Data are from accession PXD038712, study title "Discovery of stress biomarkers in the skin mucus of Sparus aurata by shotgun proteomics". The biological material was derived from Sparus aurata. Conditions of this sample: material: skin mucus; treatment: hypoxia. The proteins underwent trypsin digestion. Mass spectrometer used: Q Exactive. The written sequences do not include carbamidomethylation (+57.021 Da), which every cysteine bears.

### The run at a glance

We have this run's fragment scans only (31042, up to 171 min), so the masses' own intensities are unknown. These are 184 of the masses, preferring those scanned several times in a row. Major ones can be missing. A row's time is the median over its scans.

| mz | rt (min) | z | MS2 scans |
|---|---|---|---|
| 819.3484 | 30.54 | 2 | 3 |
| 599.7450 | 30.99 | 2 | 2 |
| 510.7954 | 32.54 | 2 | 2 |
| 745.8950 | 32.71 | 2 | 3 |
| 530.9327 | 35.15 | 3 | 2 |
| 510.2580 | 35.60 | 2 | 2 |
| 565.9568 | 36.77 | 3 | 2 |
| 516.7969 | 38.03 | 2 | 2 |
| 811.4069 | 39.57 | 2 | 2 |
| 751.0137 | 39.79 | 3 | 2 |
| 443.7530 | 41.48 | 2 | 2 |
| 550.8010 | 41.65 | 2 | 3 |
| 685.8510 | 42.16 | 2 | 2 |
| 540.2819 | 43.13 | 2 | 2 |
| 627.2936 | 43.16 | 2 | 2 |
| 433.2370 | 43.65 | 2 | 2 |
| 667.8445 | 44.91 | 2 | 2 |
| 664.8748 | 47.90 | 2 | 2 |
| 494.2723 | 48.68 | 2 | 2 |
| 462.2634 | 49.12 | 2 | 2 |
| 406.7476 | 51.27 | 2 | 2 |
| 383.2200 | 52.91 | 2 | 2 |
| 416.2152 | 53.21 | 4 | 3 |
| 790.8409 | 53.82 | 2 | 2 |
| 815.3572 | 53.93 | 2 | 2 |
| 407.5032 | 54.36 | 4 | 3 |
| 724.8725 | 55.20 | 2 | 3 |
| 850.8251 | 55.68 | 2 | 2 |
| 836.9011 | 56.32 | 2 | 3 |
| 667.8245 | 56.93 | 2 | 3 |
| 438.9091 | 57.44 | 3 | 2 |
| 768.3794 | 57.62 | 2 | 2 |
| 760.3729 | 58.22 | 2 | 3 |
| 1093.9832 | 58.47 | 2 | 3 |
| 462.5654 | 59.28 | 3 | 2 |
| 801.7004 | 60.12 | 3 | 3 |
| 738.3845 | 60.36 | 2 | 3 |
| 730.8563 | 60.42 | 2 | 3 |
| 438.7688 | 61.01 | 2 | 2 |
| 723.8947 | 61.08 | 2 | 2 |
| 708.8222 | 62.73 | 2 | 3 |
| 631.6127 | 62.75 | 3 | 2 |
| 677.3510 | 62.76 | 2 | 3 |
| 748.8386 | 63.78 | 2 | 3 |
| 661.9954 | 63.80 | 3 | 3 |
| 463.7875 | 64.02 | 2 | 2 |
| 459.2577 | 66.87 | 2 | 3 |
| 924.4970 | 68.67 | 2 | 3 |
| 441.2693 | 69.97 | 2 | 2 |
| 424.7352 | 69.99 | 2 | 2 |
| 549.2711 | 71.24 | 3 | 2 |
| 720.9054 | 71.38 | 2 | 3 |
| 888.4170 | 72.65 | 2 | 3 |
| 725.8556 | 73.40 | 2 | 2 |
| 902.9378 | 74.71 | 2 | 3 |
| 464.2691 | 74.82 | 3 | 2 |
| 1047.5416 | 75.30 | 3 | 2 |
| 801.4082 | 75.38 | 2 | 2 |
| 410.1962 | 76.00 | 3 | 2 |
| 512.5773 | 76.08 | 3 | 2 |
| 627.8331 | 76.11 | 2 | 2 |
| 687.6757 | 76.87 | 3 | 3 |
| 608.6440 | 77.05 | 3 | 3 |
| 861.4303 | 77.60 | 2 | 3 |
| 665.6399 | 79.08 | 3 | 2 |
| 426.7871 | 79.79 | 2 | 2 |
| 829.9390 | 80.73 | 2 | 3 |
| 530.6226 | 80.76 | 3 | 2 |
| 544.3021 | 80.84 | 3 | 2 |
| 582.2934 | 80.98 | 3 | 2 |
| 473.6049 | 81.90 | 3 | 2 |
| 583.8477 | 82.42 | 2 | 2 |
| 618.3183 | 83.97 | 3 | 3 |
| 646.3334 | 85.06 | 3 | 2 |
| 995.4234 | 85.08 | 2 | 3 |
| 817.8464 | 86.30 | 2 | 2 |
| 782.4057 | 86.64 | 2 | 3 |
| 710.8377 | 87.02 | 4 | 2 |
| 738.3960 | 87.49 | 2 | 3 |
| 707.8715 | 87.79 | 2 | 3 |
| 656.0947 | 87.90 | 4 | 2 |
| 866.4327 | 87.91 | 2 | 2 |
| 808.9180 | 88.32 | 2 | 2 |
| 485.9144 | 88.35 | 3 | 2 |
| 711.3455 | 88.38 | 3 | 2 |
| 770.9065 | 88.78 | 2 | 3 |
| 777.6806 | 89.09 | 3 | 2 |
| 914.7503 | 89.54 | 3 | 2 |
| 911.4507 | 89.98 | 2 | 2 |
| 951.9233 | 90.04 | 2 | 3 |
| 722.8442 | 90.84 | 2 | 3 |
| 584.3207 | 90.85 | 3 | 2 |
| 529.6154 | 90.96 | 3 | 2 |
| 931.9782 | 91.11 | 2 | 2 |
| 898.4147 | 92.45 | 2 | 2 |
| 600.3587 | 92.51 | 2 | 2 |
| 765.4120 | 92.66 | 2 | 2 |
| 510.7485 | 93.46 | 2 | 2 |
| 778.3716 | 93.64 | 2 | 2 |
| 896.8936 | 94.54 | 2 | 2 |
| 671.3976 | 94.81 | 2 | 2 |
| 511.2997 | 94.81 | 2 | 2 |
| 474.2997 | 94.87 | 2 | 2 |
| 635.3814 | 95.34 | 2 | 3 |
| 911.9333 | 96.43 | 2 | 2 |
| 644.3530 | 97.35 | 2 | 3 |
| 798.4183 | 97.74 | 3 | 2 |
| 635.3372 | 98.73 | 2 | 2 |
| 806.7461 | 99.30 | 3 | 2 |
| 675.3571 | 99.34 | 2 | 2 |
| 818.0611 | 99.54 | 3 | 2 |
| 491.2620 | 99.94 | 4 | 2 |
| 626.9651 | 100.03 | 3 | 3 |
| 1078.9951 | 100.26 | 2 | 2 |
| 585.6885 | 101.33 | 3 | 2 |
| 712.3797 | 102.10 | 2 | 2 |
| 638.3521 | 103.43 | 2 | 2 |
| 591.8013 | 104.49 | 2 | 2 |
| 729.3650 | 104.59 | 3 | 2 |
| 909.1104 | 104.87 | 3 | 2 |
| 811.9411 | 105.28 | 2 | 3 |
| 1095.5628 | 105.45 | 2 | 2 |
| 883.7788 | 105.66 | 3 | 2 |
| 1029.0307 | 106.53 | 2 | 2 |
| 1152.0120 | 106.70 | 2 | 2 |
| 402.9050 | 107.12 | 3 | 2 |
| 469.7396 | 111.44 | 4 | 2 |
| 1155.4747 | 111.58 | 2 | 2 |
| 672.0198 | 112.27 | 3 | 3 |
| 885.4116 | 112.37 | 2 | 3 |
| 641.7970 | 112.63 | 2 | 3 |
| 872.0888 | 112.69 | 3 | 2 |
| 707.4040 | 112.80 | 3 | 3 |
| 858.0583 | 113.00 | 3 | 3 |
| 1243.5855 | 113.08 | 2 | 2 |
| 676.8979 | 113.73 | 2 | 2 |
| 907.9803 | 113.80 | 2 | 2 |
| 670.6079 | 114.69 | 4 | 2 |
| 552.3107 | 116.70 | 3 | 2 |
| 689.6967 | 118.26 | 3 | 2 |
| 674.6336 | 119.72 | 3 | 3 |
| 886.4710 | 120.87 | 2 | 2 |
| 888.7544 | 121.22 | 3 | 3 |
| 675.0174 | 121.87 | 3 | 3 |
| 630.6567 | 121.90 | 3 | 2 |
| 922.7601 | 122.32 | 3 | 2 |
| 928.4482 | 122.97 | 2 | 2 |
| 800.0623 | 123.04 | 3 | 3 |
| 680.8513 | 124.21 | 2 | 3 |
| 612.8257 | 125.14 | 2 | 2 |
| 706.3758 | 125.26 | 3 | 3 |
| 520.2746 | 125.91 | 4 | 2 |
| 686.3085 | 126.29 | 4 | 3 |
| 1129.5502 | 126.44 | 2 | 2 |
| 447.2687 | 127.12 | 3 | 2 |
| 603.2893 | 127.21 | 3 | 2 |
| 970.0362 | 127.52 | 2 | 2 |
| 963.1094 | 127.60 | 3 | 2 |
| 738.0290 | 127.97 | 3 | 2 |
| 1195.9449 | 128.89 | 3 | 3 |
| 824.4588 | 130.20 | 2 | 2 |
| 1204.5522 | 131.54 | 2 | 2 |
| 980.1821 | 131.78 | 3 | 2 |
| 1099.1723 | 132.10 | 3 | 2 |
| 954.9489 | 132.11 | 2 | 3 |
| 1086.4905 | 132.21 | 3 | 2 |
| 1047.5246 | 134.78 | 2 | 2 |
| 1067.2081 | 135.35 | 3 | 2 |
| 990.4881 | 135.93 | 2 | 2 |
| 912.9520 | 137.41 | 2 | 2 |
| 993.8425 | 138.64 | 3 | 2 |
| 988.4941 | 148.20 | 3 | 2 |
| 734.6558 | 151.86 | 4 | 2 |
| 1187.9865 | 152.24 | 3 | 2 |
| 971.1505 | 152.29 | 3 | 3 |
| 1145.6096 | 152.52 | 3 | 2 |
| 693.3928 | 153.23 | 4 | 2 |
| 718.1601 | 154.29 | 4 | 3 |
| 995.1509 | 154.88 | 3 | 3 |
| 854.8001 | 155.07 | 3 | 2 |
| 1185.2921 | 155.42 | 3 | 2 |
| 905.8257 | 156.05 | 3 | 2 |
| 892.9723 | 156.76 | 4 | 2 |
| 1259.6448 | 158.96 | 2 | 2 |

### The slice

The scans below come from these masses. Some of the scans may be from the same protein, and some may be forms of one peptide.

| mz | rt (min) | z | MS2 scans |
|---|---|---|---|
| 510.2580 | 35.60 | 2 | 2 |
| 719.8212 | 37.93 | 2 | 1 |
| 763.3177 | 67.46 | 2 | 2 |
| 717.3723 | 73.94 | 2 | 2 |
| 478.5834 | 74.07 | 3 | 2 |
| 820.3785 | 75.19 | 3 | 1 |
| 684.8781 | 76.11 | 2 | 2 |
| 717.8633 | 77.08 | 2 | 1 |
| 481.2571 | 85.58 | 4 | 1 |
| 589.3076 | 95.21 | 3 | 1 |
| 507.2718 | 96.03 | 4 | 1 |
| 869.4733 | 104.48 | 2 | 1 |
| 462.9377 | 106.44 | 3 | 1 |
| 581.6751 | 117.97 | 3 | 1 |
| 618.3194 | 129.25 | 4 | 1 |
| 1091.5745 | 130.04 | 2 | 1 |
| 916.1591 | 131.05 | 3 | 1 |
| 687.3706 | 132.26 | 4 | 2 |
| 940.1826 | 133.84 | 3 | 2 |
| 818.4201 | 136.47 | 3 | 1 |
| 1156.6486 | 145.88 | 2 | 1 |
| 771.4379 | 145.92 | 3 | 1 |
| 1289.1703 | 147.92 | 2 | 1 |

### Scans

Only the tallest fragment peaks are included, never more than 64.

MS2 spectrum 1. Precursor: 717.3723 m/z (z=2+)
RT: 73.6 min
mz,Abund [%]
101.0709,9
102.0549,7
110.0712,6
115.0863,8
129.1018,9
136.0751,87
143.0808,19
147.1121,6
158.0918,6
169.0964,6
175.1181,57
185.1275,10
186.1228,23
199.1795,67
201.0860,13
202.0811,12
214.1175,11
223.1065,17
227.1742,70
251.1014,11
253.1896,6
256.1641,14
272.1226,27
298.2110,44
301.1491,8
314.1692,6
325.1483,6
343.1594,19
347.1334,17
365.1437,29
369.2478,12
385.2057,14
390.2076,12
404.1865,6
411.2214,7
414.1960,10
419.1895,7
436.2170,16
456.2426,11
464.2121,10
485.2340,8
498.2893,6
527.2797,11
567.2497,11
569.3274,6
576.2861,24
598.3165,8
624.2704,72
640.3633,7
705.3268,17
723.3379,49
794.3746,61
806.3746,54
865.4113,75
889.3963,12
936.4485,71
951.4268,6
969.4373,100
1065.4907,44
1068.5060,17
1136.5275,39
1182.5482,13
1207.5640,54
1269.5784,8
Peak annotations:
175.12: y1 +R
404.19: y3 +ND
567.25: y4 +Y
624.27: y5 +G
723.34: y6 +V
794.37: y7 +A
865.41: y8 +A
936.45: y9 +A
1065.49: y10 +E
1136.53: y11 +A
1207.56: y12 +A
227.17: b2 +LL
298.21: b3 +A
369.25: b4 +A
498.29: b5 +E
569.33: b6 +A
640.36: b7 +A
158.09: y1-NH3
705.33: y6-H2O
199.18: a2
115.09: int AA-CO
143.08: int AA
185.13: int LA
201.09: int AE
214.12: int AAA
256.16: int LAA
272.12: int AAE
343.16: int AAEA
385.21: int LAAE
102.05: imm. E
136.08: imm. Y
Best hit: LLAAEAAAVGYNDR
Match probability: 99%
From: Desmoplakin b (LOC115591463, A0A671W225)
Likely interfering peptide: YSNVYTEWSQR/2 at m/z 716.83, with b2 251.10, b3 365.14, y3 390.21, b4 464.21, y4 576.29, y6 806.37, y7 969.44, y8 1068.51, y9 1182.55, y10 1269.58

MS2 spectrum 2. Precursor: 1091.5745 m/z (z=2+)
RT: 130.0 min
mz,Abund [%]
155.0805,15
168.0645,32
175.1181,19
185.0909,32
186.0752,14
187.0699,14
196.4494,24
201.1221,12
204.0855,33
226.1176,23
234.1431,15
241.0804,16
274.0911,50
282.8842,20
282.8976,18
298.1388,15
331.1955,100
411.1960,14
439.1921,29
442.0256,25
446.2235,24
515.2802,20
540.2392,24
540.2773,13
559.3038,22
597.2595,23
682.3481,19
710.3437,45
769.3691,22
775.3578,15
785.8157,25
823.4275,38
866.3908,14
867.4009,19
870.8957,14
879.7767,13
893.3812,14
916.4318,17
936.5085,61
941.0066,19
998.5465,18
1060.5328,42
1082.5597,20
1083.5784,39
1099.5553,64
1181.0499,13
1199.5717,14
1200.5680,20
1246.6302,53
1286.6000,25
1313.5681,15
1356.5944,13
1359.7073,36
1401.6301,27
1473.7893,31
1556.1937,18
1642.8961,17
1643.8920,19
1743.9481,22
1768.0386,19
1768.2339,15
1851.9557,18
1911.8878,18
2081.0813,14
Peak annotations:
234.14: y2 +SK
331.20: y3 +P
446.22: y4 +D
559.30: y5 +L
1099.56: y10
1246.63: y11 +F
1359.71: y12 +L
1642.90: y15 +GLL
1743.95: y16 +T
941.01: y17^2 +H
2081.08: y19 +EA
439.19: b4
540.24: b5 +T
597.26: b6 +G
710.34: b7 +L
823.43: b8 +L
936.51: b9 +L
1083.58: b10 +F
1851.96: b17
411.20: a4
682.35: a7
1082.56: prec-H2O^2
185.09: int PS
1643.89: y15 13C
Best hit: TEAHTGLLLFPTNEVLDPSK
Match probability: 99%
From: Desmoplakin b (LOC115591463, A0A671W225)

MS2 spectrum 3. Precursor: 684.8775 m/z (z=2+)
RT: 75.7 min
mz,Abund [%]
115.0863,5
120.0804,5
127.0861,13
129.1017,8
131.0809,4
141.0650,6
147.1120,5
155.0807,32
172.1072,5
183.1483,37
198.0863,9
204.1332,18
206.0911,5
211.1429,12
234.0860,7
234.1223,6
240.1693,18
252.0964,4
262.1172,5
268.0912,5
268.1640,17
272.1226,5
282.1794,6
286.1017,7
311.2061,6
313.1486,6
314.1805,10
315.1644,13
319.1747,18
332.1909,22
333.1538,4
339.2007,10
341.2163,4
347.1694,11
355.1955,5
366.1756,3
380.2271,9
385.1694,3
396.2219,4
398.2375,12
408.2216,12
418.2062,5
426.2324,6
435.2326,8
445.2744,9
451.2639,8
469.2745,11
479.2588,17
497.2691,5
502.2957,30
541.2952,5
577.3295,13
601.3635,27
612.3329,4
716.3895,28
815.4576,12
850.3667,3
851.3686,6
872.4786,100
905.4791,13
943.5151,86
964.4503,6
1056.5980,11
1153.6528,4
Peak annotations:
147.11: y1 +K
204.13: y2 +G
332.19: y3 +Q
445.27: y4 +L
502.30: y5 +G
601.36: y6 +V
716.39: y7 +D
815.46: y8 +V
872.48: y9 +G
943.52: y10 +A
1056.60: y11 +I
1153.65: y12 +P
577.33: y12^2
313.15: b4
426.23: b5 +I
497.27: b6 +A
129.10: y1-H2O
314.18: y3-H2O
315.16: y3-NH3
141.07: b2-H2O
198.09: b3-H2O
408.22: b5-H2O
479.26: b6-H2O
131.08: a2
398.24: a5
469.27: a6
127.09: int GP-CO
155.08: int GP
183.15: int PI-CO
211.14: int PI
268.16: int GPI
272.12: int GVD
282.18: int PIA
339.20: int GPIA
341.22: int IAGV
Best hit: GTGPIAGVDVGLQGK
Match probability: 99%
From: Desmoplakin b (LOC115591463, A0A671W225)

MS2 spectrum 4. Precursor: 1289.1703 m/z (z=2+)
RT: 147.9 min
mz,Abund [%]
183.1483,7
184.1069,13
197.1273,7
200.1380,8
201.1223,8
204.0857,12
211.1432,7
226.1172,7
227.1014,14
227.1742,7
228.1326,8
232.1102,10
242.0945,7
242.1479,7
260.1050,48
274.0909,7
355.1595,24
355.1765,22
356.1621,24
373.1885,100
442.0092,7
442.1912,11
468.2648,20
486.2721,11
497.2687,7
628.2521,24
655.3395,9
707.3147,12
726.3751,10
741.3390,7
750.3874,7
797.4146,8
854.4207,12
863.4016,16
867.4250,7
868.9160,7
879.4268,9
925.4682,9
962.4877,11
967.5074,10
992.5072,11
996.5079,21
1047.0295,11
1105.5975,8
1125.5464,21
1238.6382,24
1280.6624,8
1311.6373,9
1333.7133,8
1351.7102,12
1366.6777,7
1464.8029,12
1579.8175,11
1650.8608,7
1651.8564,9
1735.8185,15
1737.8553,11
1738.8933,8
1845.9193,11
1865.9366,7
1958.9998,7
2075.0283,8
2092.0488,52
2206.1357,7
Peak annotations:
497.27: y4
655.34: y6 +TG
726.38: y7 +A
797.41: y8 +A
925.47: y9 +Q
996.51: y10 +A
1125.55: y11 +E
1238.64: y12 +L
1351.71: y13 +L
1464.80: y14 +L
1579.82: y15 +D
1650.86: y16 +A
1865.94: y18 +QS
2092.05: y20 +PE
260.11: b2 +QM
373.19: b3 +L
486.27: b4 +L
1333.71: y13-H2O
2075.03: y20-NH3
242.09: b2-H2O
355.18: b3-H2O
356.16: b3-NH3
468.26: b4-H2O
232.11: a2
183.15: int LP-CO
211.14: int LP
227.10: int PE
227.17: int LL
355.16: int PEQ
442.19: int PEQS
628.25: int PEQSAD
1651.86: y16 13C
Best hit: QMLLPEQSADLLLEAQAATGHIID
Match probability: 99%
From: Desmoplakin b (LOC115591463, A0A671W225)

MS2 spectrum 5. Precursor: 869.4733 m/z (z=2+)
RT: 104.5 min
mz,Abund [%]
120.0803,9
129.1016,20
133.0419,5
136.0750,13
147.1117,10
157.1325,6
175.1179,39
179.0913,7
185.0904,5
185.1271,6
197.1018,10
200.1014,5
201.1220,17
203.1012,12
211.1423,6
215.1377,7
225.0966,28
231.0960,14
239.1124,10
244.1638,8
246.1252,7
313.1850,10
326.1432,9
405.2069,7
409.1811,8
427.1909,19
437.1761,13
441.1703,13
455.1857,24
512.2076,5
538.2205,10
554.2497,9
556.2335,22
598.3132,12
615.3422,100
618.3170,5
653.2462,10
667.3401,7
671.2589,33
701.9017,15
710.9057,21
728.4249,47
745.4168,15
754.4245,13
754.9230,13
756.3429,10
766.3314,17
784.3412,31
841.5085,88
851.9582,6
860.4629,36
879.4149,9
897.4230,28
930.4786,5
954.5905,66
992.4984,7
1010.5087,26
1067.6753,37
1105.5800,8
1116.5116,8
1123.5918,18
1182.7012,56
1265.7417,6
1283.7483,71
Peak annotations:
175.12: y1 +R
405.21: y3 +TE
615.34: y5 +PI
728.42: y6 +L
841.51: y7 +L
954.59: y8 +I
1067.68: y9 +L
1182.70: y10 +D
1283.75: y11 +T
710.91: y12^2 +H
754.42: y13^2 +S
231.10: b2 +TE
455.19: b4 +SH
556.23: b5 +T
671.26: b6 +D
784.34: b7 +L
897.42: b8 +I
1010.51: b9 +L
1123.59: b10 +L
598.31: y5-NH3
1265.74: y11-H2O
701.90: y12-H2O^2
745.42: y13-H2O^2
437.18: b4-H2O
538.22: b5-H2O
653.25: b6-H2O
766.33: b7-H2O
879.41: b8-H2O
992.50: b9-H2O
1105.58: b10-H2O
203.10: a2
427.19: a4
756.34: a7
860.46: prec-H2O^2
197.10: int SH-CO
211.14: int LP
215.14: int IT
225.10: int SH
239.11: int HT
326.14: int SHT
441.17: int SHTD
754.92: y13^2 13C
Best hit: TESHTDLILLPITER
Match probability: 99%
From: Desmoplakin b (LOC115591463, A0A671W225)

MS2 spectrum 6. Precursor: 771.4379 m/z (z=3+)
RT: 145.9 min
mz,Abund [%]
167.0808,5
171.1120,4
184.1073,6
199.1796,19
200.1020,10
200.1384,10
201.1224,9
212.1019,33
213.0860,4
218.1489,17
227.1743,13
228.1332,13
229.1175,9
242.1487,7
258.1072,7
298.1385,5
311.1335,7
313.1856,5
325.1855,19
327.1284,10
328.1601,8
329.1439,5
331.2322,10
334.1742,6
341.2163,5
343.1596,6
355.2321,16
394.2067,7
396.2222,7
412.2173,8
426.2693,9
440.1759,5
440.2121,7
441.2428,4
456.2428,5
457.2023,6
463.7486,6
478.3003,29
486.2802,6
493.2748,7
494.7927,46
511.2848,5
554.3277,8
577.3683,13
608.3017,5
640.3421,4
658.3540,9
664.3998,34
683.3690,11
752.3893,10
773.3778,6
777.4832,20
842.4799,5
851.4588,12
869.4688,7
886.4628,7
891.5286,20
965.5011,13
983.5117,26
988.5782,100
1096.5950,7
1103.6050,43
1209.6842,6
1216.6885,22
Peak annotations:
218.15: y2 +AK
331.23: y3 +L
478.30: y4 +F
577.37: y5 +V
664.40: y6 +S
777.48: y7 +L
891.53: y8 +N
988.58: y9 +P
494.79: y9^2
1103.61: y10 +D
1216.69: y11 +L
227.17: b2 +LL
355.23: b3 +Q
426.27: b4 +A
554.33: b5 +Q
683.37: b6 +E
869.47: b8 +SV
983.51: b10 +GG
1096.60: b11 +I
1209.68: b12 +L
200.14: y2-H2O
201.12: y2-NH3
486.28: y9-NH3^2
752.39: b7-H2O
851.46: b8-H2O
965.50: b10-H2O
199.18: a2
171.11: int GI
184.11: int PN-CO
200.10: int QA
212.10: int PN
213.09: int DP
228.13: int NL
229.12: int LD
242.15: int LQ
258.11: int QE
311.13: int AQE-H2O
313.19: int LQA
325.19: int PNL
327.13: int DPN
328.16: int QAQ
329.14: int AQE
334.17: int SVF
341.22: int GGIL
412.22: int PNLS
440.21: int LDPN
441.24: int LQAQ
457.20: int QAQE
511.28: int PNLSV
658.35: int PNLSVF
Best hit: LLQAQESVGGILDPNLSVFLAK
Match probability: 90%
From: Desmoplakin b (LOC115591463, A0A671W225)

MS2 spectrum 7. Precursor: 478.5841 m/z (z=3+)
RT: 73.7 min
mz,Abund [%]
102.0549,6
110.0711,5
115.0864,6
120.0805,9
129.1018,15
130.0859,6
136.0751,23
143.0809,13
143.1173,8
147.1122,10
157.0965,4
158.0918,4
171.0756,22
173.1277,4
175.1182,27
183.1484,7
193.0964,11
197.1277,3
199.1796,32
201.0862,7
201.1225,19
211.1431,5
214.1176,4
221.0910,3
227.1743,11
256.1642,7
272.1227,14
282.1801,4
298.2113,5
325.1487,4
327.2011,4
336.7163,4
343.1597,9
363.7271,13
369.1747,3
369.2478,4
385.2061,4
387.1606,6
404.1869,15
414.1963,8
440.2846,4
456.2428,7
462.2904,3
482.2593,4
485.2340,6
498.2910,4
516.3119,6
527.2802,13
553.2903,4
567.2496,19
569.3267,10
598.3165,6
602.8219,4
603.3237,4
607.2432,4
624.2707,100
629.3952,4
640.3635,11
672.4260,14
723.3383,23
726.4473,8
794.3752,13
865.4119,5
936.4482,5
The same neutral mass as scan 1, in a different charge state and at about the same time. The peaks in common include that scan's y1, y3, y4, y5, y6, y7, y8 and y9.
Peak annotations:
175.12: y1 +R
404.19: y3 +ND
567.25: y4 +Y
624.27: y5 +G
723.34: y6 +V
794.38: y7 +A
865.41: y8 +A
936.45: y9 +A
227.17: b2 +LL
298.21: b3 +A
369.25: b4 +A
498.29: b5 +E
569.33: b6 +A
640.36: b7 +A
158.09: y1-NH3
387.16: y3-NH3
607.24: y5-NH3
199.18: a2
115.09: int AA-CO
129.10: int VG-CO
143.08: int AA
157.10: int VG
193.10: int GY-CO
201.09: int AE
214.12: int AAA
221.09: int GY
256.16: int LAA
272.12: int AAE
343.16: int AAEA
385.21: int LAAE
102.05: imm. E
136.08: imm. Y
Best hit: LLAAEAAAVGYNDR
Match probability: 99%
From: Desmoplakin b (LOC115591463, A0A671W225)

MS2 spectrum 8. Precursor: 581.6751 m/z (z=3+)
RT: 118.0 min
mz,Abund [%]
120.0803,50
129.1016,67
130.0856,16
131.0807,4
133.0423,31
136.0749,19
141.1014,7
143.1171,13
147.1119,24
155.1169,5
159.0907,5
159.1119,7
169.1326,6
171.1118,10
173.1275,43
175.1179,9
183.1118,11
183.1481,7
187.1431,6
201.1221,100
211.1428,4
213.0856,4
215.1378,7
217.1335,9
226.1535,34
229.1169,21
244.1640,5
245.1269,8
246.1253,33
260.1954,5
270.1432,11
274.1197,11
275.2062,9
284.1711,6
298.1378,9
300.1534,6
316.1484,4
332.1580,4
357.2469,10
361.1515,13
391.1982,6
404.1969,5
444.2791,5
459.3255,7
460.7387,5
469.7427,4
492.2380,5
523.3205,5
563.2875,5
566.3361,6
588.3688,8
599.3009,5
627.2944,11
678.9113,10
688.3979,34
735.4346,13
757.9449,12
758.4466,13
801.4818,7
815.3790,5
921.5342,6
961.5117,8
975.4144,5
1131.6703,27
Peak annotations:
147.11: y1 +K
275.21: y2 +K
459.33: y4 +AL
588.37: y5 +E
735.43: y6 +F
921.53: y8 +SV
1131.67: y10 +PL
566.34: y10^2
678.91: y12^2 +PK
757.94: y14^2 +SA
229.12: b2 +DL
316.15: b3 +S
129.10: y1-H2O
130.09: y1-NH3
298.14: b3-H2O
201.12: a2
523.32: int PKPLS
120.08: imm. F
758.45: y14^2 13C
Best hit: DLSAPKPLSVFEALKK
Match probability: 99%
From: Desmoplakin b (LOC115591463, A0A671W225)
Likely interfering peptide: SLCIPFSPLK/2 at m/z 581.32, with y2 260.20, y3 357.25, b3 361.15, y4 444.28, y6 688.40, y7 801.48, y8 961.51

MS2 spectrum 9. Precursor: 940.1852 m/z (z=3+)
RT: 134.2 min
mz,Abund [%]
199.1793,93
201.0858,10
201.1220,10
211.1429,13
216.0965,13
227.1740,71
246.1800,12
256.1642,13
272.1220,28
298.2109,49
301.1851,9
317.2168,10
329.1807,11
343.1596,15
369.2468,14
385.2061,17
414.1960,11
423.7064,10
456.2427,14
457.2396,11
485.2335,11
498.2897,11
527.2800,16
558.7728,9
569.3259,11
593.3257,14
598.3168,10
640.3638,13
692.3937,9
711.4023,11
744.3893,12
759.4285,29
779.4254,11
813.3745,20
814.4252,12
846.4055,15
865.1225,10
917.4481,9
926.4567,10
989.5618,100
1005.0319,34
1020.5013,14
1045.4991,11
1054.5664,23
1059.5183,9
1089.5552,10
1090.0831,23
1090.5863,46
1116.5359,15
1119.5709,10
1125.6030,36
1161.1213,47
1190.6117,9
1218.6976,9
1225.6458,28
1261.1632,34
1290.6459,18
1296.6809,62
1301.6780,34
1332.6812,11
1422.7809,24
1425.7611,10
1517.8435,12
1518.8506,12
Peak annotations:
246.18: y2 +VK
317.22: y3 +A
593.33: y5 +FE
692.39: y6 +V
779.43: y7 +S
989.56: y9 +PL
1218.70: y11 +TK
1517.84: y14 +PTT
759.43: y14^2
1005.03: y18^2
1054.57: y19^2 +V
1090.08: y20^2 +A
1125.60: y21^2 +A
1161.12: y22^2 +A
1225.65: y23^2 +E
1261.16: y24^2 +A
1296.68: y25^2 +A
227.17: b2 +LL
298.21: b3 +A
369.25: b4 +A
498.29: b5 +E
569.33: b6 +A
640.36: b7 +A
711.40: b8 +A
1301.68: b13
199.18: a2
201.09: int AE
201.12: int LS
211.14: int PL
256.16: int LAA
272.12: int AAE
343.16: int AAEA
385.21: int LAAE
1090.59: y20^2 13C
1518.85: y14 13C
Best hit: LLAAEAAAVGYRDPTTTKPLSVFEAVK
Match probability: 99%
From: Desmoplakin b (LOC115591463, A0A671W225)

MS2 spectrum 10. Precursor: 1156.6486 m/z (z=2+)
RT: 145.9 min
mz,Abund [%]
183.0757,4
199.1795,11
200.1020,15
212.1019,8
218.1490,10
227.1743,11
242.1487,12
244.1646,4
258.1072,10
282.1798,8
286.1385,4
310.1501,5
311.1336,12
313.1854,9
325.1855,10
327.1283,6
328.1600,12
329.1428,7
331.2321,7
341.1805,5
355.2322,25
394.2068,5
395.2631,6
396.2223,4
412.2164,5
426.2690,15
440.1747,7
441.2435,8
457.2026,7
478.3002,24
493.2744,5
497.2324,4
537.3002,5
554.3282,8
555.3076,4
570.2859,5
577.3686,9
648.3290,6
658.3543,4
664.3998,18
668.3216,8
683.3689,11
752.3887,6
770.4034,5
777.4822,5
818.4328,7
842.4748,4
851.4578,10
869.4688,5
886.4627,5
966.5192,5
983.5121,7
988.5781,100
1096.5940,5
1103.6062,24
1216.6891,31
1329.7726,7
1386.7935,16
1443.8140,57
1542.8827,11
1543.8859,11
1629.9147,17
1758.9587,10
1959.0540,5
The same neutral mass as scan 6, in a different charge state and at about the same time. Recurring here: scan 6's y3, y4, y5, y6, y7, y9, y10 and y11.
Peak annotations:
218.15: y2 +AK
331.23: y3 +L
478.30: y4 +F
577.37: y5 +V
664.40: y6 +S
777.48: y7 +L
988.58: y9 +PN
1103.61: y10 +D
1216.69: y11 +L
1329.77: y12 +I
1386.79: y13 +G
1443.81: y14 +G
1542.88: y15 +V
1629.91: y16 +S
1758.96: y17 +E
227.17: b2 +LL
355.23: b3 +Q
426.27: b4 +A
554.33: b5 +Q
683.37: b6 +E
770.40: b7 +S
869.47: b8 +V
983.51: b10 +GG
1096.59: b11 +I
537.30: b5-NH3
752.39: b7-H2O
851.46: b8-H2O
199.18: a2
200.10: int QA
212.10: int PN
242.15: int LQ
258.11: int QE
311.13: int AQE-H2O
313.19: int LQA
325.19: int PNL
327.13: int DPN
328.16: int QAQ
329.14: int AQE
412.22: int PNLS
441.24: int LQAQ
457.20: int QAQE
658.35: int PNLSVF
1543.89: y15 13C
Best hit: LLQAQESVGGILDPNLSVFLAK
Match probability: 99%
From: Desmoplakin b (LOC115591463, A0A671W225)

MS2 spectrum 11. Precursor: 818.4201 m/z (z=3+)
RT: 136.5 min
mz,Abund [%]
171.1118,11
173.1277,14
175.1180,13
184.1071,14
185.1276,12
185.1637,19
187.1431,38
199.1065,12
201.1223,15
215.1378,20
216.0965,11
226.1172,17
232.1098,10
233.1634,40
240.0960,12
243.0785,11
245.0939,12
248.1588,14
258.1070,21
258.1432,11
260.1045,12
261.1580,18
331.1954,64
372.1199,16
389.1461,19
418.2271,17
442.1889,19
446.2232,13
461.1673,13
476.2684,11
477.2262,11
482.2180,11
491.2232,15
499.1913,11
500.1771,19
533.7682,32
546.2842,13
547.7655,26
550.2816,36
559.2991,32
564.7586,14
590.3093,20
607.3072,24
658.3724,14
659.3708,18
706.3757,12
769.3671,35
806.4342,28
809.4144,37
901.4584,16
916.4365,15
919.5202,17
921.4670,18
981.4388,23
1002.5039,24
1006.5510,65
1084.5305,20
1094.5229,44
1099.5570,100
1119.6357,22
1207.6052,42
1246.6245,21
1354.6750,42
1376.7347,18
Peak annotations: no assignments
Best hit: not identified

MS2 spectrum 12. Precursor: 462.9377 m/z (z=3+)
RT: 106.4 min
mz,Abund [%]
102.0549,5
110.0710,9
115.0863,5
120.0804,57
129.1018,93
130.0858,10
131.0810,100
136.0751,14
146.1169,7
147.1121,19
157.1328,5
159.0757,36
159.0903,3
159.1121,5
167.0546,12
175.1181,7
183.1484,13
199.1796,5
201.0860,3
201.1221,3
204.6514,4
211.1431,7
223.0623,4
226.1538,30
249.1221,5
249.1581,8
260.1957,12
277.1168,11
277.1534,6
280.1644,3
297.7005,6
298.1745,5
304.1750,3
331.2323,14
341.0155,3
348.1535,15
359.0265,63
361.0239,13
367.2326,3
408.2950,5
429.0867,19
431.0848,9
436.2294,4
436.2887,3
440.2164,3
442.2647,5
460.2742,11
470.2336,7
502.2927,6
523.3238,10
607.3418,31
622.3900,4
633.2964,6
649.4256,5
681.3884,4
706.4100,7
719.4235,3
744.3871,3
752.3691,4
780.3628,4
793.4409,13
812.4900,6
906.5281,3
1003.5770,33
Peak annotations:
147.11: y1 +K
260.20: y2 +L
331.23: y3 +A
460.27: y4 +E
607.34: y5 +F
304.18: y5^2
706.41: y6 +V
793.44: y7 +S
906.53: y8 +L
1003.58: y9 +P
502.29: y9^2
159.08: b2 +SA
681.39: b7
129.10: y1-H2O
130.09: y1-NH3
442.26: y4-H2O
131.08: a2
183.15: int PL-CO
201.09: int EA
201.12: int LS
211.14: int PL
226.15: int PK
249.12: int FE-CO
277.12: int FE
280.16: int PLS-H2O
298.17: int PLS
348.15: int FEA
436.29: int PKPL
523.32: int PKPLS
622.39: int PKPLSV
102.05: imm. E
120.08: imm. F
Best hit: SAPKPLSVFEALK
Match probability: 99%
From: Desmoplakin b (LOC115591463, A0A671W225)

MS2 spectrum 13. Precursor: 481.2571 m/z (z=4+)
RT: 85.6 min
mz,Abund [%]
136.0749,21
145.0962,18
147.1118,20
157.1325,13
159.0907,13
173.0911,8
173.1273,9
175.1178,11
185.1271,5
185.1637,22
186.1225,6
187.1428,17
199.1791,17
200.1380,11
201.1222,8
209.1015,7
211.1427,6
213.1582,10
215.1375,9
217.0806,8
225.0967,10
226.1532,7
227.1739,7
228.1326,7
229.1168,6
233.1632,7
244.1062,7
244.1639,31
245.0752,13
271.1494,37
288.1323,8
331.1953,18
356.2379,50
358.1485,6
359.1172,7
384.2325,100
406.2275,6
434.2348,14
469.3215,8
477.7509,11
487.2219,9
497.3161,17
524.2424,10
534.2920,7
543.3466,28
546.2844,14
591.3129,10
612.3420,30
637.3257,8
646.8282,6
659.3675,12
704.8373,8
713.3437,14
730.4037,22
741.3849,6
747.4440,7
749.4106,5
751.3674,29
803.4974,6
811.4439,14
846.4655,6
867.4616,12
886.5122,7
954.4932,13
Peak annotations:
147.11: y1 +K
244.16: y2 +P
331.20: y3 +S
546.28: y5 +SQ
659.37: y6 +L
730.40: y7 +A
867.46: y8 +H
434.23: y8^2
954.49: y9 +S
477.75: y9^2
534.29: y10^2 +L
591.31: y11^2 +N
713.34: y13^2 +DE
271.15: b2 +RN
384.23: b3 +L
497.32: b4 +L
612.34: b5 +D
741.38: b6 +E
226.15: y2-H2O
646.83: y12-H2O^2
704.84: y13-NH3^2
356.24: a3
469.32: a4
157.13: int AL-CO
173.13: int LS-CO
185.13: int AL
199.18: int LL-CO
200.14: int NL-CO
201.12: int LS
209.10: int HA
217.08: int DE-CO
225.10: int SH
227.17: int LL
228.13: int NL
229.12: int LD
245.08: int DE
359.12: int DEN
Best hit: RNLLDENLSHALSQSPK
Match probability: 99%
From: Desmoplakin b (LOC115591463, A0A671W225)

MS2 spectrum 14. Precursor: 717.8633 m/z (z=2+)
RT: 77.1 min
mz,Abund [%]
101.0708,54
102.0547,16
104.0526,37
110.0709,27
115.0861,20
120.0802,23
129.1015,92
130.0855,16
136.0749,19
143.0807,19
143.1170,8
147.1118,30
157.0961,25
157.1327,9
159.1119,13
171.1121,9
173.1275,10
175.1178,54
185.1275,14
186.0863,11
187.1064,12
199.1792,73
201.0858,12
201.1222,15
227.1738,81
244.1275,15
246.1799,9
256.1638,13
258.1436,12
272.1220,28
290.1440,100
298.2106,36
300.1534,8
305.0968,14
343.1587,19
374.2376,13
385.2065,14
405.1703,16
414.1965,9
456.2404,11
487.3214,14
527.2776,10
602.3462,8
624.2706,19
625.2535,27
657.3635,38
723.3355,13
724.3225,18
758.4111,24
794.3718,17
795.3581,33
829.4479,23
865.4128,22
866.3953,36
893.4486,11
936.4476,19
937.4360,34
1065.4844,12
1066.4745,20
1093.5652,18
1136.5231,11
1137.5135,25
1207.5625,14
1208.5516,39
Relative to scan 7, this peptide measures about 0.98 Da heavier. Shared peaks include scan 7's b2, b3 and y1. Moved by the same mass: that scan's y3 to 405.17, y5 to 625.25, y6 to 724.32, y7 to 795.36, y8 to 866.40.
Peak annotations:
175.12: y1 +R
290.14: y2 +D
405.17: y3 +N(+0.98)
625.25: y5 +GY
724.32: y6 +V
795.36: y7 +A
866.40: y8 +A
937.44: y9 +A
1066.47: y10 +E
1137.51: y11 +A
1208.55: y12 +A
227.17: b2 +LL
298.21: b3 +A
199.18: a2
115.09: int AA-CO
129.10: int VG-CO
143.08: int AA
143.12: int AV-CO
157.10: int VG
157.13: int LA-CO
171.11: int AV
185.13: int LA
201.09: int AE
256.16: int LAA
272.12: int AAE
343.16: int AAEA
385.21: int LAAE
102.05: imm. E
136.07: imm. Y
Best hit: LLAAEAAAVGYN(+0.98)DR
Match probability: 99%
From: Desmoplakin b (LOC115591463, A0A671W225)

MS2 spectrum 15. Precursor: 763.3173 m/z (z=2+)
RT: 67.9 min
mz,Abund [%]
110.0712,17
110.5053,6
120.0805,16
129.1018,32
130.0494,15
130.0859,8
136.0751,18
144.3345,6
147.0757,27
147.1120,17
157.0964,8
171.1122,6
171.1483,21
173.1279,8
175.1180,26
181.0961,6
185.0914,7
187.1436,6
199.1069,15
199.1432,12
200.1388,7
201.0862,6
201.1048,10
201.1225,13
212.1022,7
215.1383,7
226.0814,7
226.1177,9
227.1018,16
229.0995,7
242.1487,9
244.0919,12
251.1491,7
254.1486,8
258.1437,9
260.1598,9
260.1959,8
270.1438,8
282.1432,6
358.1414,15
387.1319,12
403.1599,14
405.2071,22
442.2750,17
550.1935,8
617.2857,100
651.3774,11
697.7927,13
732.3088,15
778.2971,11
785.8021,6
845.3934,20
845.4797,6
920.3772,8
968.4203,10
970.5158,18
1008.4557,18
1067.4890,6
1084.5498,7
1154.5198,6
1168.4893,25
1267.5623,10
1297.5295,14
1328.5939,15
Peak annotations:
175.12: y1 +R
405.21: y3 +TE
617.29: y5 +PD
732.31: y6 +D
845.39: y7 +L
1008.46: y8 +Y
1168.49: y9 +C
1297.53: y10 +E
697.79: y11^2 +P
229.10: b2 +MP
358.14: b3 +E
201.10: a2
387.13: int PEC
550.19: int PECY
136.08: imm. Y
Best hit: MPECYLDPDTER
Match probability: 99%
From: Desmoplakin b (LOC115591463, A0A671W225)

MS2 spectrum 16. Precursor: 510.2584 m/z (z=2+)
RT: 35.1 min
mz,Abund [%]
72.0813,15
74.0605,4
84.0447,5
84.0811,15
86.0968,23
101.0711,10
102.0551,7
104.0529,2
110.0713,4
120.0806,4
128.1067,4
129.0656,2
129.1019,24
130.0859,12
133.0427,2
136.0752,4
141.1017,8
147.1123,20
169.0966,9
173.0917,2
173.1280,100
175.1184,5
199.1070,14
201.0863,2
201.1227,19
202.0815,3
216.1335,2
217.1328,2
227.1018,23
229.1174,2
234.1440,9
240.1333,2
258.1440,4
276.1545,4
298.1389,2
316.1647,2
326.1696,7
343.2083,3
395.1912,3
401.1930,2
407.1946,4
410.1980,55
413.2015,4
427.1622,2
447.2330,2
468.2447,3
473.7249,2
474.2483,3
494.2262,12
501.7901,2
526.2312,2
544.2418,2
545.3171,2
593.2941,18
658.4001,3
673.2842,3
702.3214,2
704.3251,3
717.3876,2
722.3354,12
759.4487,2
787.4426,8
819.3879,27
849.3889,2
Peak annotations:
147.11: y1 +K
276.15: y2 +E
407.19: y3 +M
494.23: y4 +S
593.29: y5 +V
722.34: y6 +E
819.39: y7 +P
410.20: y7^2
201.12: b2 +TV
129.10: y1-H2O
130.09: y1-NH3
258.14: y2-H2O
704.33: y6-H2O
401.19: y7-H2O^2
74.06: a1
173.13: a2
199.11: int PE-CO
227.10: int PE
229.12: int EV
326.17: int VPE
413.20: int PEVS
544.24: int PEVSM
673.28: int PEVSME
72.08: imm. V
84.04: imm. E-H2O
84.08: imm. K-NH3
102.06: imm. E
104.05: imm. M
Best hit: TVPEVSMEK
Match probability: 99%
From: Desmoplakin b (LOC115591463, A0A671W225)

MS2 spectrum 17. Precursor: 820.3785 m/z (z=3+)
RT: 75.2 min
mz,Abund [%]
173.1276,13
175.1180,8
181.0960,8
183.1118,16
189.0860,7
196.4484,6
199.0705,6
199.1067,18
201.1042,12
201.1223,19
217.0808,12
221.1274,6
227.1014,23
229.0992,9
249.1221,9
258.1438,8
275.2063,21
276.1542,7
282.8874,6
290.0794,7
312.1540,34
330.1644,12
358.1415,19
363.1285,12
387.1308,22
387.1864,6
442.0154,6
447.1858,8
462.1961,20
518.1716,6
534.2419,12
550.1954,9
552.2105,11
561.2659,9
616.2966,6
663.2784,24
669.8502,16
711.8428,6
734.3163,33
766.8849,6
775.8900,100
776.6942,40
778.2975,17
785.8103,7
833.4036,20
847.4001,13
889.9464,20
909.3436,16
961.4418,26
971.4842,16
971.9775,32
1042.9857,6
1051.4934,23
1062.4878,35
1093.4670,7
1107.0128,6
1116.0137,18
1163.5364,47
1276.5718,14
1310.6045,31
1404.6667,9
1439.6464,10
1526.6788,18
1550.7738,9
Compared with scan 15, this peptide measures about 933.49 Da heavier. The peaks in common include that scan's b2 and b3. Shifted by that mass: that scan's y5 to 1550.77 (y14 here).
Peak annotations:
275.21: y2 +KK
669.85: y12^2
1550.77: y14 +PD
775.89: y14^2
833.40: y15^2 +D
889.95: y16^2 +L
971.48: y17^2 +Y
1051.49: y18^2 +C
1116.01: y19^2 +E
776.69: y20^3 +P
229.10: b2 +MP
358.14: b3 +E
518.17: b4 +C
909.34: b7 +YLD
766.88: y14-H2O^2
1042.99: y18-NH3^2
1107.01: y19-H2O^2
201.10: a2
387.13: int PEC
550.20: int PECY
552.21: int CYLD
663.28: int PECYL
971.98: y17^2 13C
Best hit: MPECYLDPDTERDASYGALKK
Match probability: 90%
From: Desmoplakin b (LOC115591463, A0A671W225)

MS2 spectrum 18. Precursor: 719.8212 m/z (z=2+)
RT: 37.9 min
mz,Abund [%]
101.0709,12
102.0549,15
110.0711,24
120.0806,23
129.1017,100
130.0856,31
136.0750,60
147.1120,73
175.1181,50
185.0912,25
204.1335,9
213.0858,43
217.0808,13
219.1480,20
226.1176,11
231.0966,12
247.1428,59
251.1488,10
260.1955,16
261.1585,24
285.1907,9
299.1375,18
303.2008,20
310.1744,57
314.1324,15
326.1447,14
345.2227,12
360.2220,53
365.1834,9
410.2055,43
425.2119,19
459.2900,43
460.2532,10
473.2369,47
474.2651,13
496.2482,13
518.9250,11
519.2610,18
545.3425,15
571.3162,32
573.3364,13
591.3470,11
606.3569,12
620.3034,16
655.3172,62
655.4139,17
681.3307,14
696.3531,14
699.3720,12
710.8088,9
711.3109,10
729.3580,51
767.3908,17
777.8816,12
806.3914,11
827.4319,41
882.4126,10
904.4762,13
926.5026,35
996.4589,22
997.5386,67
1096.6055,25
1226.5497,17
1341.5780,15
Peak annotations:
147.11: y1 +K
260.20: y2 +L
696.35: y6
767.39: y7 +A
882.41: y8 +D
996.46: y9 +N
1226.55: y11 +TE
1341.58: y12 +D
213.09: b2 +PD
314.13: b3 +T
129.10: y1-H2O
130.09: y1-NH3
185.09: a2
710.81: prec-H2O^2
102.05: imm. E
136.08: imm. Y
711.31: prec-H2O^2 13C
Best hit: PDTENDASYGELK
Match probability: 99%
From: Desmoplakin b (LOC115591463, A0A671W225)

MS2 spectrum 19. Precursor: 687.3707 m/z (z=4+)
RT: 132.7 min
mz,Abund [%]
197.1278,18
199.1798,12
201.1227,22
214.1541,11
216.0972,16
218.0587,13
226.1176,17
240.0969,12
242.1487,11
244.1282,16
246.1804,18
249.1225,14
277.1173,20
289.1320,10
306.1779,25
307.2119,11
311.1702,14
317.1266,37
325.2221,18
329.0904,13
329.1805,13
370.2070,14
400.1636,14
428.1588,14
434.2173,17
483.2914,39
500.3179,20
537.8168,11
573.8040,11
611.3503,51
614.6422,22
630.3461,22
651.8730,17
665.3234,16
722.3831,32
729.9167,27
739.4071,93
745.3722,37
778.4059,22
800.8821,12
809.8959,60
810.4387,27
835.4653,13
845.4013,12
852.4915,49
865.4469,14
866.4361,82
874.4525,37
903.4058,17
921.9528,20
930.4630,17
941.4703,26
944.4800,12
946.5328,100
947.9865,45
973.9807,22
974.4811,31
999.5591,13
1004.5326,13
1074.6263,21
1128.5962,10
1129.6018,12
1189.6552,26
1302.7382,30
Peak annotations:
246.18: y2 +VK
946.53: y8
1074.63: y9 +K
537.82: y9^2
1189.66: y10 +D
1302.74: y11 +L
651.87: y11^2
729.92: y13^2 +GV
874.45: y15^2 +EC
947.99: y16^2 +F
1004.53: y17^2 +L
325.22: b3 +KPV
483.29: b5 +SA
242.15: b5^2
611.35: b6 +Q
306.18: b6^2
739.41: b7 +Q
370.21: b7^2
852.49: b8 +L
999.56: b9 +F
1128.60: b10 +E
865.45: y15-H2O^2
307.21: b3-H2O
722.38: b7-NH3
835.47: b8-NH3
197.13: int PV
218.06: int CG
244.13: int DK
249.12: int TF
277.12: int FE
317.13: int CGV
1129.60: b10 13C
Best hit: KPVSAQQLFECGVLDKPTFNQLVK
Match probability: 99%
From: Desmoplakin b (LOC115591463, A0A671W225)

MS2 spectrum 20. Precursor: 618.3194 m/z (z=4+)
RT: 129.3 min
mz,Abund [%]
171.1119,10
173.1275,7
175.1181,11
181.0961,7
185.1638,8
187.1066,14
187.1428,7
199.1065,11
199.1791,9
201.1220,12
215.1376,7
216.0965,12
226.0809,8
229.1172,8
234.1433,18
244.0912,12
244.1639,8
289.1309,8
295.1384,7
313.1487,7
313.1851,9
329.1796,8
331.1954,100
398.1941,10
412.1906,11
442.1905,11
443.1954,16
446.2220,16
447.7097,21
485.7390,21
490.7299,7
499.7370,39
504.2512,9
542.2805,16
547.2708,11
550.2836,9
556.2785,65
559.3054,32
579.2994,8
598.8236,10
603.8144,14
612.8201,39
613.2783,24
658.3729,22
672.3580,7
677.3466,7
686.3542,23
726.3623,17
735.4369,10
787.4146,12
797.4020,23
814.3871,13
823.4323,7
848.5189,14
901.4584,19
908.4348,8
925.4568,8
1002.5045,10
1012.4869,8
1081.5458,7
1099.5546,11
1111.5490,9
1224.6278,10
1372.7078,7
Compared with scan 2, the neutral mass is about 288.11 Da heavier. The peaks in common include that scan's y2, y3, y4, y5 and y10. Shifted by that mass: that scan's b8 to 1111.55 (b10 here), b9 to 1224.63 (b11 here).
Peak annotations:
234.14: y2 +SK
331.20: y3 +P
446.22: y4 +D
559.31: y5 +L
658.37: y6 +V
787.41: y7 +E
901.46: y8 +N
1002.50: y9 +T
1099.55: y10 +P
550.28: y10^2
289.13: b2 +CK
443.20: b8^2
499.74: b9^2 +L
1111.55: b10 +L
556.28: b10^2
1224.63: b11 +L
612.82: b11^2
686.35: b12^2 +F
313.19: y3-H2O
542.28: y5-NH3
1081.55: y10-H2O
490.73: b9-H2O^2
547.27: b10-H2O^2
603.81: b11-H2O^2
677.35: b12-H2O^2
726.36: b13-NH3^2
171.11: int GL
181.10: int PT-H2O
199.11: int PT
201.12: int EV-CO
216.10: int TN
226.08: int NE-H2O
229.12: int EV
244.09: int NE
295.14: int PTN-H2O
313.15: int PTN
442.19: int PTNE
Best hit: CKTEAHTGLLLFPTNEVLDPSK
Match probability: 99%
From: Desmoplakin b (LOC115591463, A0A671W225)

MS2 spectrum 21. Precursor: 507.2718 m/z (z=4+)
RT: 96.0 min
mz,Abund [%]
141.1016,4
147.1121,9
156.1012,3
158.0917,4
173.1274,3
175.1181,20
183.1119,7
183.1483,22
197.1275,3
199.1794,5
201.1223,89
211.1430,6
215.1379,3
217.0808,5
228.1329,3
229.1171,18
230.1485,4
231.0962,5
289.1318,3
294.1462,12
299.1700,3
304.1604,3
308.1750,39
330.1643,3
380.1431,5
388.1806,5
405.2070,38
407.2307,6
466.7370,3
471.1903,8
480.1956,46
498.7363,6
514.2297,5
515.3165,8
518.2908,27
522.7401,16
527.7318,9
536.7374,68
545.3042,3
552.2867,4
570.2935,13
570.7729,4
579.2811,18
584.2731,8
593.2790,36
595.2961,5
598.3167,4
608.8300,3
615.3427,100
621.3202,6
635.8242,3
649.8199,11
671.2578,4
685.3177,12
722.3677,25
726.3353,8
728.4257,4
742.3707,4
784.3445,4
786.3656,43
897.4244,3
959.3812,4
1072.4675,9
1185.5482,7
Compared with scan 5, the neutral mass is about 288.13 Da heavier. Shared peaks include that scan's y1, y3, y5 and y6. Shifted by that mass: that scan's b6 to 959.38 (b8 here), b7 to 1072.47 (b9 here), b8 to 1185.55 (b10 here).
Peak annotations:
175.12: y1 +R
304.16: y2 +E
405.21: y3 +T
518.29: y4 +I
615.34: y5 +P
308.18: y5^2
728.43: y6 +L
289.13: b2 +CK
959.38: b8
480.20: b8^2
1072.47: b9 +L
536.74: b9^2
1185.55: b10 +I
593.28: b10^2
649.82: b11^2 +L
158.09: y1-NH3
388.18: y3-NH3
598.32: y5-NH3
299.17: y5-H2O^2
471.19: b8-H2O^2
527.73: b9-H2O^2
584.27: b10-H2O^2
183.15: int LP-CO
197.13: int IT-H2O
201.12: int DL-CO
211.14: int LP
215.14: int IT
217.08: int ES
229.12: int DL
230.15: int KT
231.10: int TE
330.16: int TDL
Best hit: CKTESHTDLILLPITER
Match probability: 99%
From: Desmoplakin b (LOC115591463, A0A671W225)

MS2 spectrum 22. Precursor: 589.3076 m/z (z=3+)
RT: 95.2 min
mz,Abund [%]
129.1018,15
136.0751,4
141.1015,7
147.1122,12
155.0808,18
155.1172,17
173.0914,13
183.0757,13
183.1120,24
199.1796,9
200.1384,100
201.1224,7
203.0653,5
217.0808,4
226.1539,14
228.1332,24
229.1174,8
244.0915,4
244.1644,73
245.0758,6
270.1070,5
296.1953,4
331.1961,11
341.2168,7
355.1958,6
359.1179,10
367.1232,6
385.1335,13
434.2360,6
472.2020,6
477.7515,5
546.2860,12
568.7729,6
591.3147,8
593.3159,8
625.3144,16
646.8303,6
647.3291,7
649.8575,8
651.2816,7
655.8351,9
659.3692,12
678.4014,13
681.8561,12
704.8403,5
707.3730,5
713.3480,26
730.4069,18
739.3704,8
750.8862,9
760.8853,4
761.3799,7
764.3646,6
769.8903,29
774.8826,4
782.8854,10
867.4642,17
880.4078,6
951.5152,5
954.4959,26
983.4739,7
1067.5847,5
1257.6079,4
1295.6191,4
Compared with scan 13, this peptide measures about 156.10 Da lighter. The peaks in common include scan 13's y6, y7, y8, y8^2, y9, y9^2, y11^2 and y13^2. Moved by the same mass: scan 13's b3 to 228.13 (b2 here), b4 to 341.22 (b3 here).
Peak annotations:
147.11: y1 +K
244.16: y2 +P
331.20: y3 +S
546.29: y5 +SQ
659.37: y6 +L
730.41: y7 +A
867.46: y8 +H
434.24: y8^2
954.50: y9 +S
477.75: y9^2
1067.58: y10 +L
591.31: y11^2 +N
655.84: y12^2 +E
713.35: y13^2 +D
769.89: y14^2 +L
228.13: b2 +NL
341.22: b3 +L
129.10: y1-H2O
226.15: y2-H2O
646.83: y12-H2O^2
704.84: y13-NH3^2
760.89: y14-H2O^2
761.38: y14-NH3^2
200.14: a2
183.11: int LS-H2O
201.12: int LS
217.08: int DE-CO
229.12: int LD
244.09: int EN
245.08: int DE
359.12: int DEN
472.20: int LDEN
647.33: y12-H2O^2 13C
Best hit: NLLDENLSHALSQSPK
Match probability: 99%
From: Desmoplakin b (LOC115591463, A0A671W225)

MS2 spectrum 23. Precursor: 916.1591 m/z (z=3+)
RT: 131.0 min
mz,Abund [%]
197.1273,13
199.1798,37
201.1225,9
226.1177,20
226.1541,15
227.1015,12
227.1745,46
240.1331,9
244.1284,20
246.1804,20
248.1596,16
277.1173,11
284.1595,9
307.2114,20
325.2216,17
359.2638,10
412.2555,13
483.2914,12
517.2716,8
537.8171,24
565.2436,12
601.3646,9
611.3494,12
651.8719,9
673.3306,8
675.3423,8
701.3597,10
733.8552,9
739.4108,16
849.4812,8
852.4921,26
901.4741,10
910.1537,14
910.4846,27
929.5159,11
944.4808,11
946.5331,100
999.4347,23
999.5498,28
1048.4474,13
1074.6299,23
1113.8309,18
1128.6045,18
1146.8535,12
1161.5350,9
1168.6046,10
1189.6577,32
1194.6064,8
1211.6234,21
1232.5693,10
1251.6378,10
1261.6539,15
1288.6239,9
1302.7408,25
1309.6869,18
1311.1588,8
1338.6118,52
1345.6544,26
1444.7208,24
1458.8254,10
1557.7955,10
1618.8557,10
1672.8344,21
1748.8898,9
Same neutral mass as scan 19, in a different charge state, but 2 min earlier. Shared peaks include scan 19's b10, y2, y8, y9, y9^2, y10, y11 and y11^2.
Peak annotations:
246.18: y2 +VK
359.26: y3 +L
601.36: y5 +NQ
849.48: y7 +TF
946.53: y8 +P
1074.63: y9 +K
537.82: y9^2
1189.66: y10 +D
1302.74: y11 +L
651.87: y11^2
1458.83: y13 +GV
1618.86: y14 +C
1211.62: y21^2
1309.69: y23^2 +PV
226.15: b2 +KP
325.22: b3 +V
412.26: b4 +S
483.29: b5 +A
611.35: b6 +Q
739.41: b7 +Q
852.49: b8 +L
999.55: b9 +F
1128.60: b10 +E
1288.62: b11 +C
1345.65: b12 +G
673.33: b12^2
1444.72: b13 +V
1557.80: b14 +L
1672.83: b15 +D
1194.61: b21^2
929.52: y8-NH3
307.21: b3-H2O
910.15: prec-H2O^3
910.48: prec-NH3^3
197.13: int PV
244.13: int DK
277.12: int FE
284.16: int PVS
517.27: int QQLF
701.36: int PTFNQL
Best hit: KPVSAQQLFECGVLDKPTFNQLVK
Match probability: 99%
From: Desmoplakin b (LOC115591463, A0A671W225)

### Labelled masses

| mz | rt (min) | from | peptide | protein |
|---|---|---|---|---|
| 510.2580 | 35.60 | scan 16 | TVPEVSMEK | Desmoplakin b (A0A671W225) |
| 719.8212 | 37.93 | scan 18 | PDTENDASYGELK | Desmoplakin b (A0A671W225) |
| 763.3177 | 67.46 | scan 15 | MPECYLDPDTER | Desmoplakin b (A0A671W225) |
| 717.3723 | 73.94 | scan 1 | LLAAEAAAVGYNDR | Desmoplakin b (A0A671W225) |
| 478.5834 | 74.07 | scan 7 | LLAAEAAAVGYNDR | Desmoplakin b (A0A671W225) |
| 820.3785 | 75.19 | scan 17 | MPECYLDPDTERDASYGALKK | Desmoplakin b (A0A671W225) |
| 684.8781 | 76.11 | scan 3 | GTGPIAGVDVGLQGK | Desmoplakin b (A0A671W225) |
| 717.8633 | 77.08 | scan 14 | LLAAEAAAVGYN(+0.98)DR | Desmoplakin b (A0A671W225) |
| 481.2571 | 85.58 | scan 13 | RNLLDENLSHALSQSPK | Desmoplakin b (A0A671W225) |
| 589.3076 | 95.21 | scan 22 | NLLDENLSHALSQSPK | Desmoplakin b (A0A671W225) |
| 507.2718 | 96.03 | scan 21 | CKTESHTDLILLPITER | Desmoplakin b (A0A671W225) |
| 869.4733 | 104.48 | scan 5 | TESHTDLILLPITER | Desmoplakin b (A0A671W225) |
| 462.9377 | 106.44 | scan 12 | SAPKPLSVFEALK | Desmoplakin b (A0A671W225) |
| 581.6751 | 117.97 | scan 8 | DLSAPKPLSVFEALKK | Desmoplakin b (A0A671W225) |
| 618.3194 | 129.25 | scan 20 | CKTEAHTGLLLFPTNEVLDPSK | Desmoplakin b (A0A671W225) |
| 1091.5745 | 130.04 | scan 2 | TEAHTGLLLFPTNEVLDPSK | Desmoplakin b (A0A671W225) |
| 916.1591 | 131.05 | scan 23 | KPVSAQQLFECGVLDKPTFNQLVK | Desmoplakin b (A0A671W225) |
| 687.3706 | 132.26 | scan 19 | KPVSAQQLFECGVLDKPTFNQLVK | Desmoplakin b (A0A671W225) |
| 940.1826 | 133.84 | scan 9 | LLAAEAAAVGYRDPTTTKPLSVFEAVK | Desmoplakin b (A0A671W225) |
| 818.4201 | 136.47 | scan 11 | not assigned | - |
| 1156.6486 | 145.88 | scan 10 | LLQAQESVGGILDPNLSVFLAK | Desmoplakin b (A0A671W225) |
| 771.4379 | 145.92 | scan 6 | LLQAQESVGGILDPNLSVFLAK | Desmoplakin b (A0A671W225) |
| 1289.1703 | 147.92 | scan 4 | QMLLPEQSADLLLEAQAATGHIID | Desmoplakin b (A0A671W225) |

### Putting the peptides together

- Scans 1, 2, 3, 4, 5, 6, 7, 8, 9, 10, 12, 13, 14, 15, 16, 17, 18, 19, 20, 21, 22 and 23: 18 peptides of Desmoplakin b (LOC115591463, A0A671W225). These scans cover residues 2305-2331, 2384-2404, 2462-2470, 2499-2522, 2548-2561, 2586-2607, 2613-2629, 2803-2818, 2892-2908, 2921-2944, 2962-2976, 3120-3132 and 3135-3156 of its 4676 residues.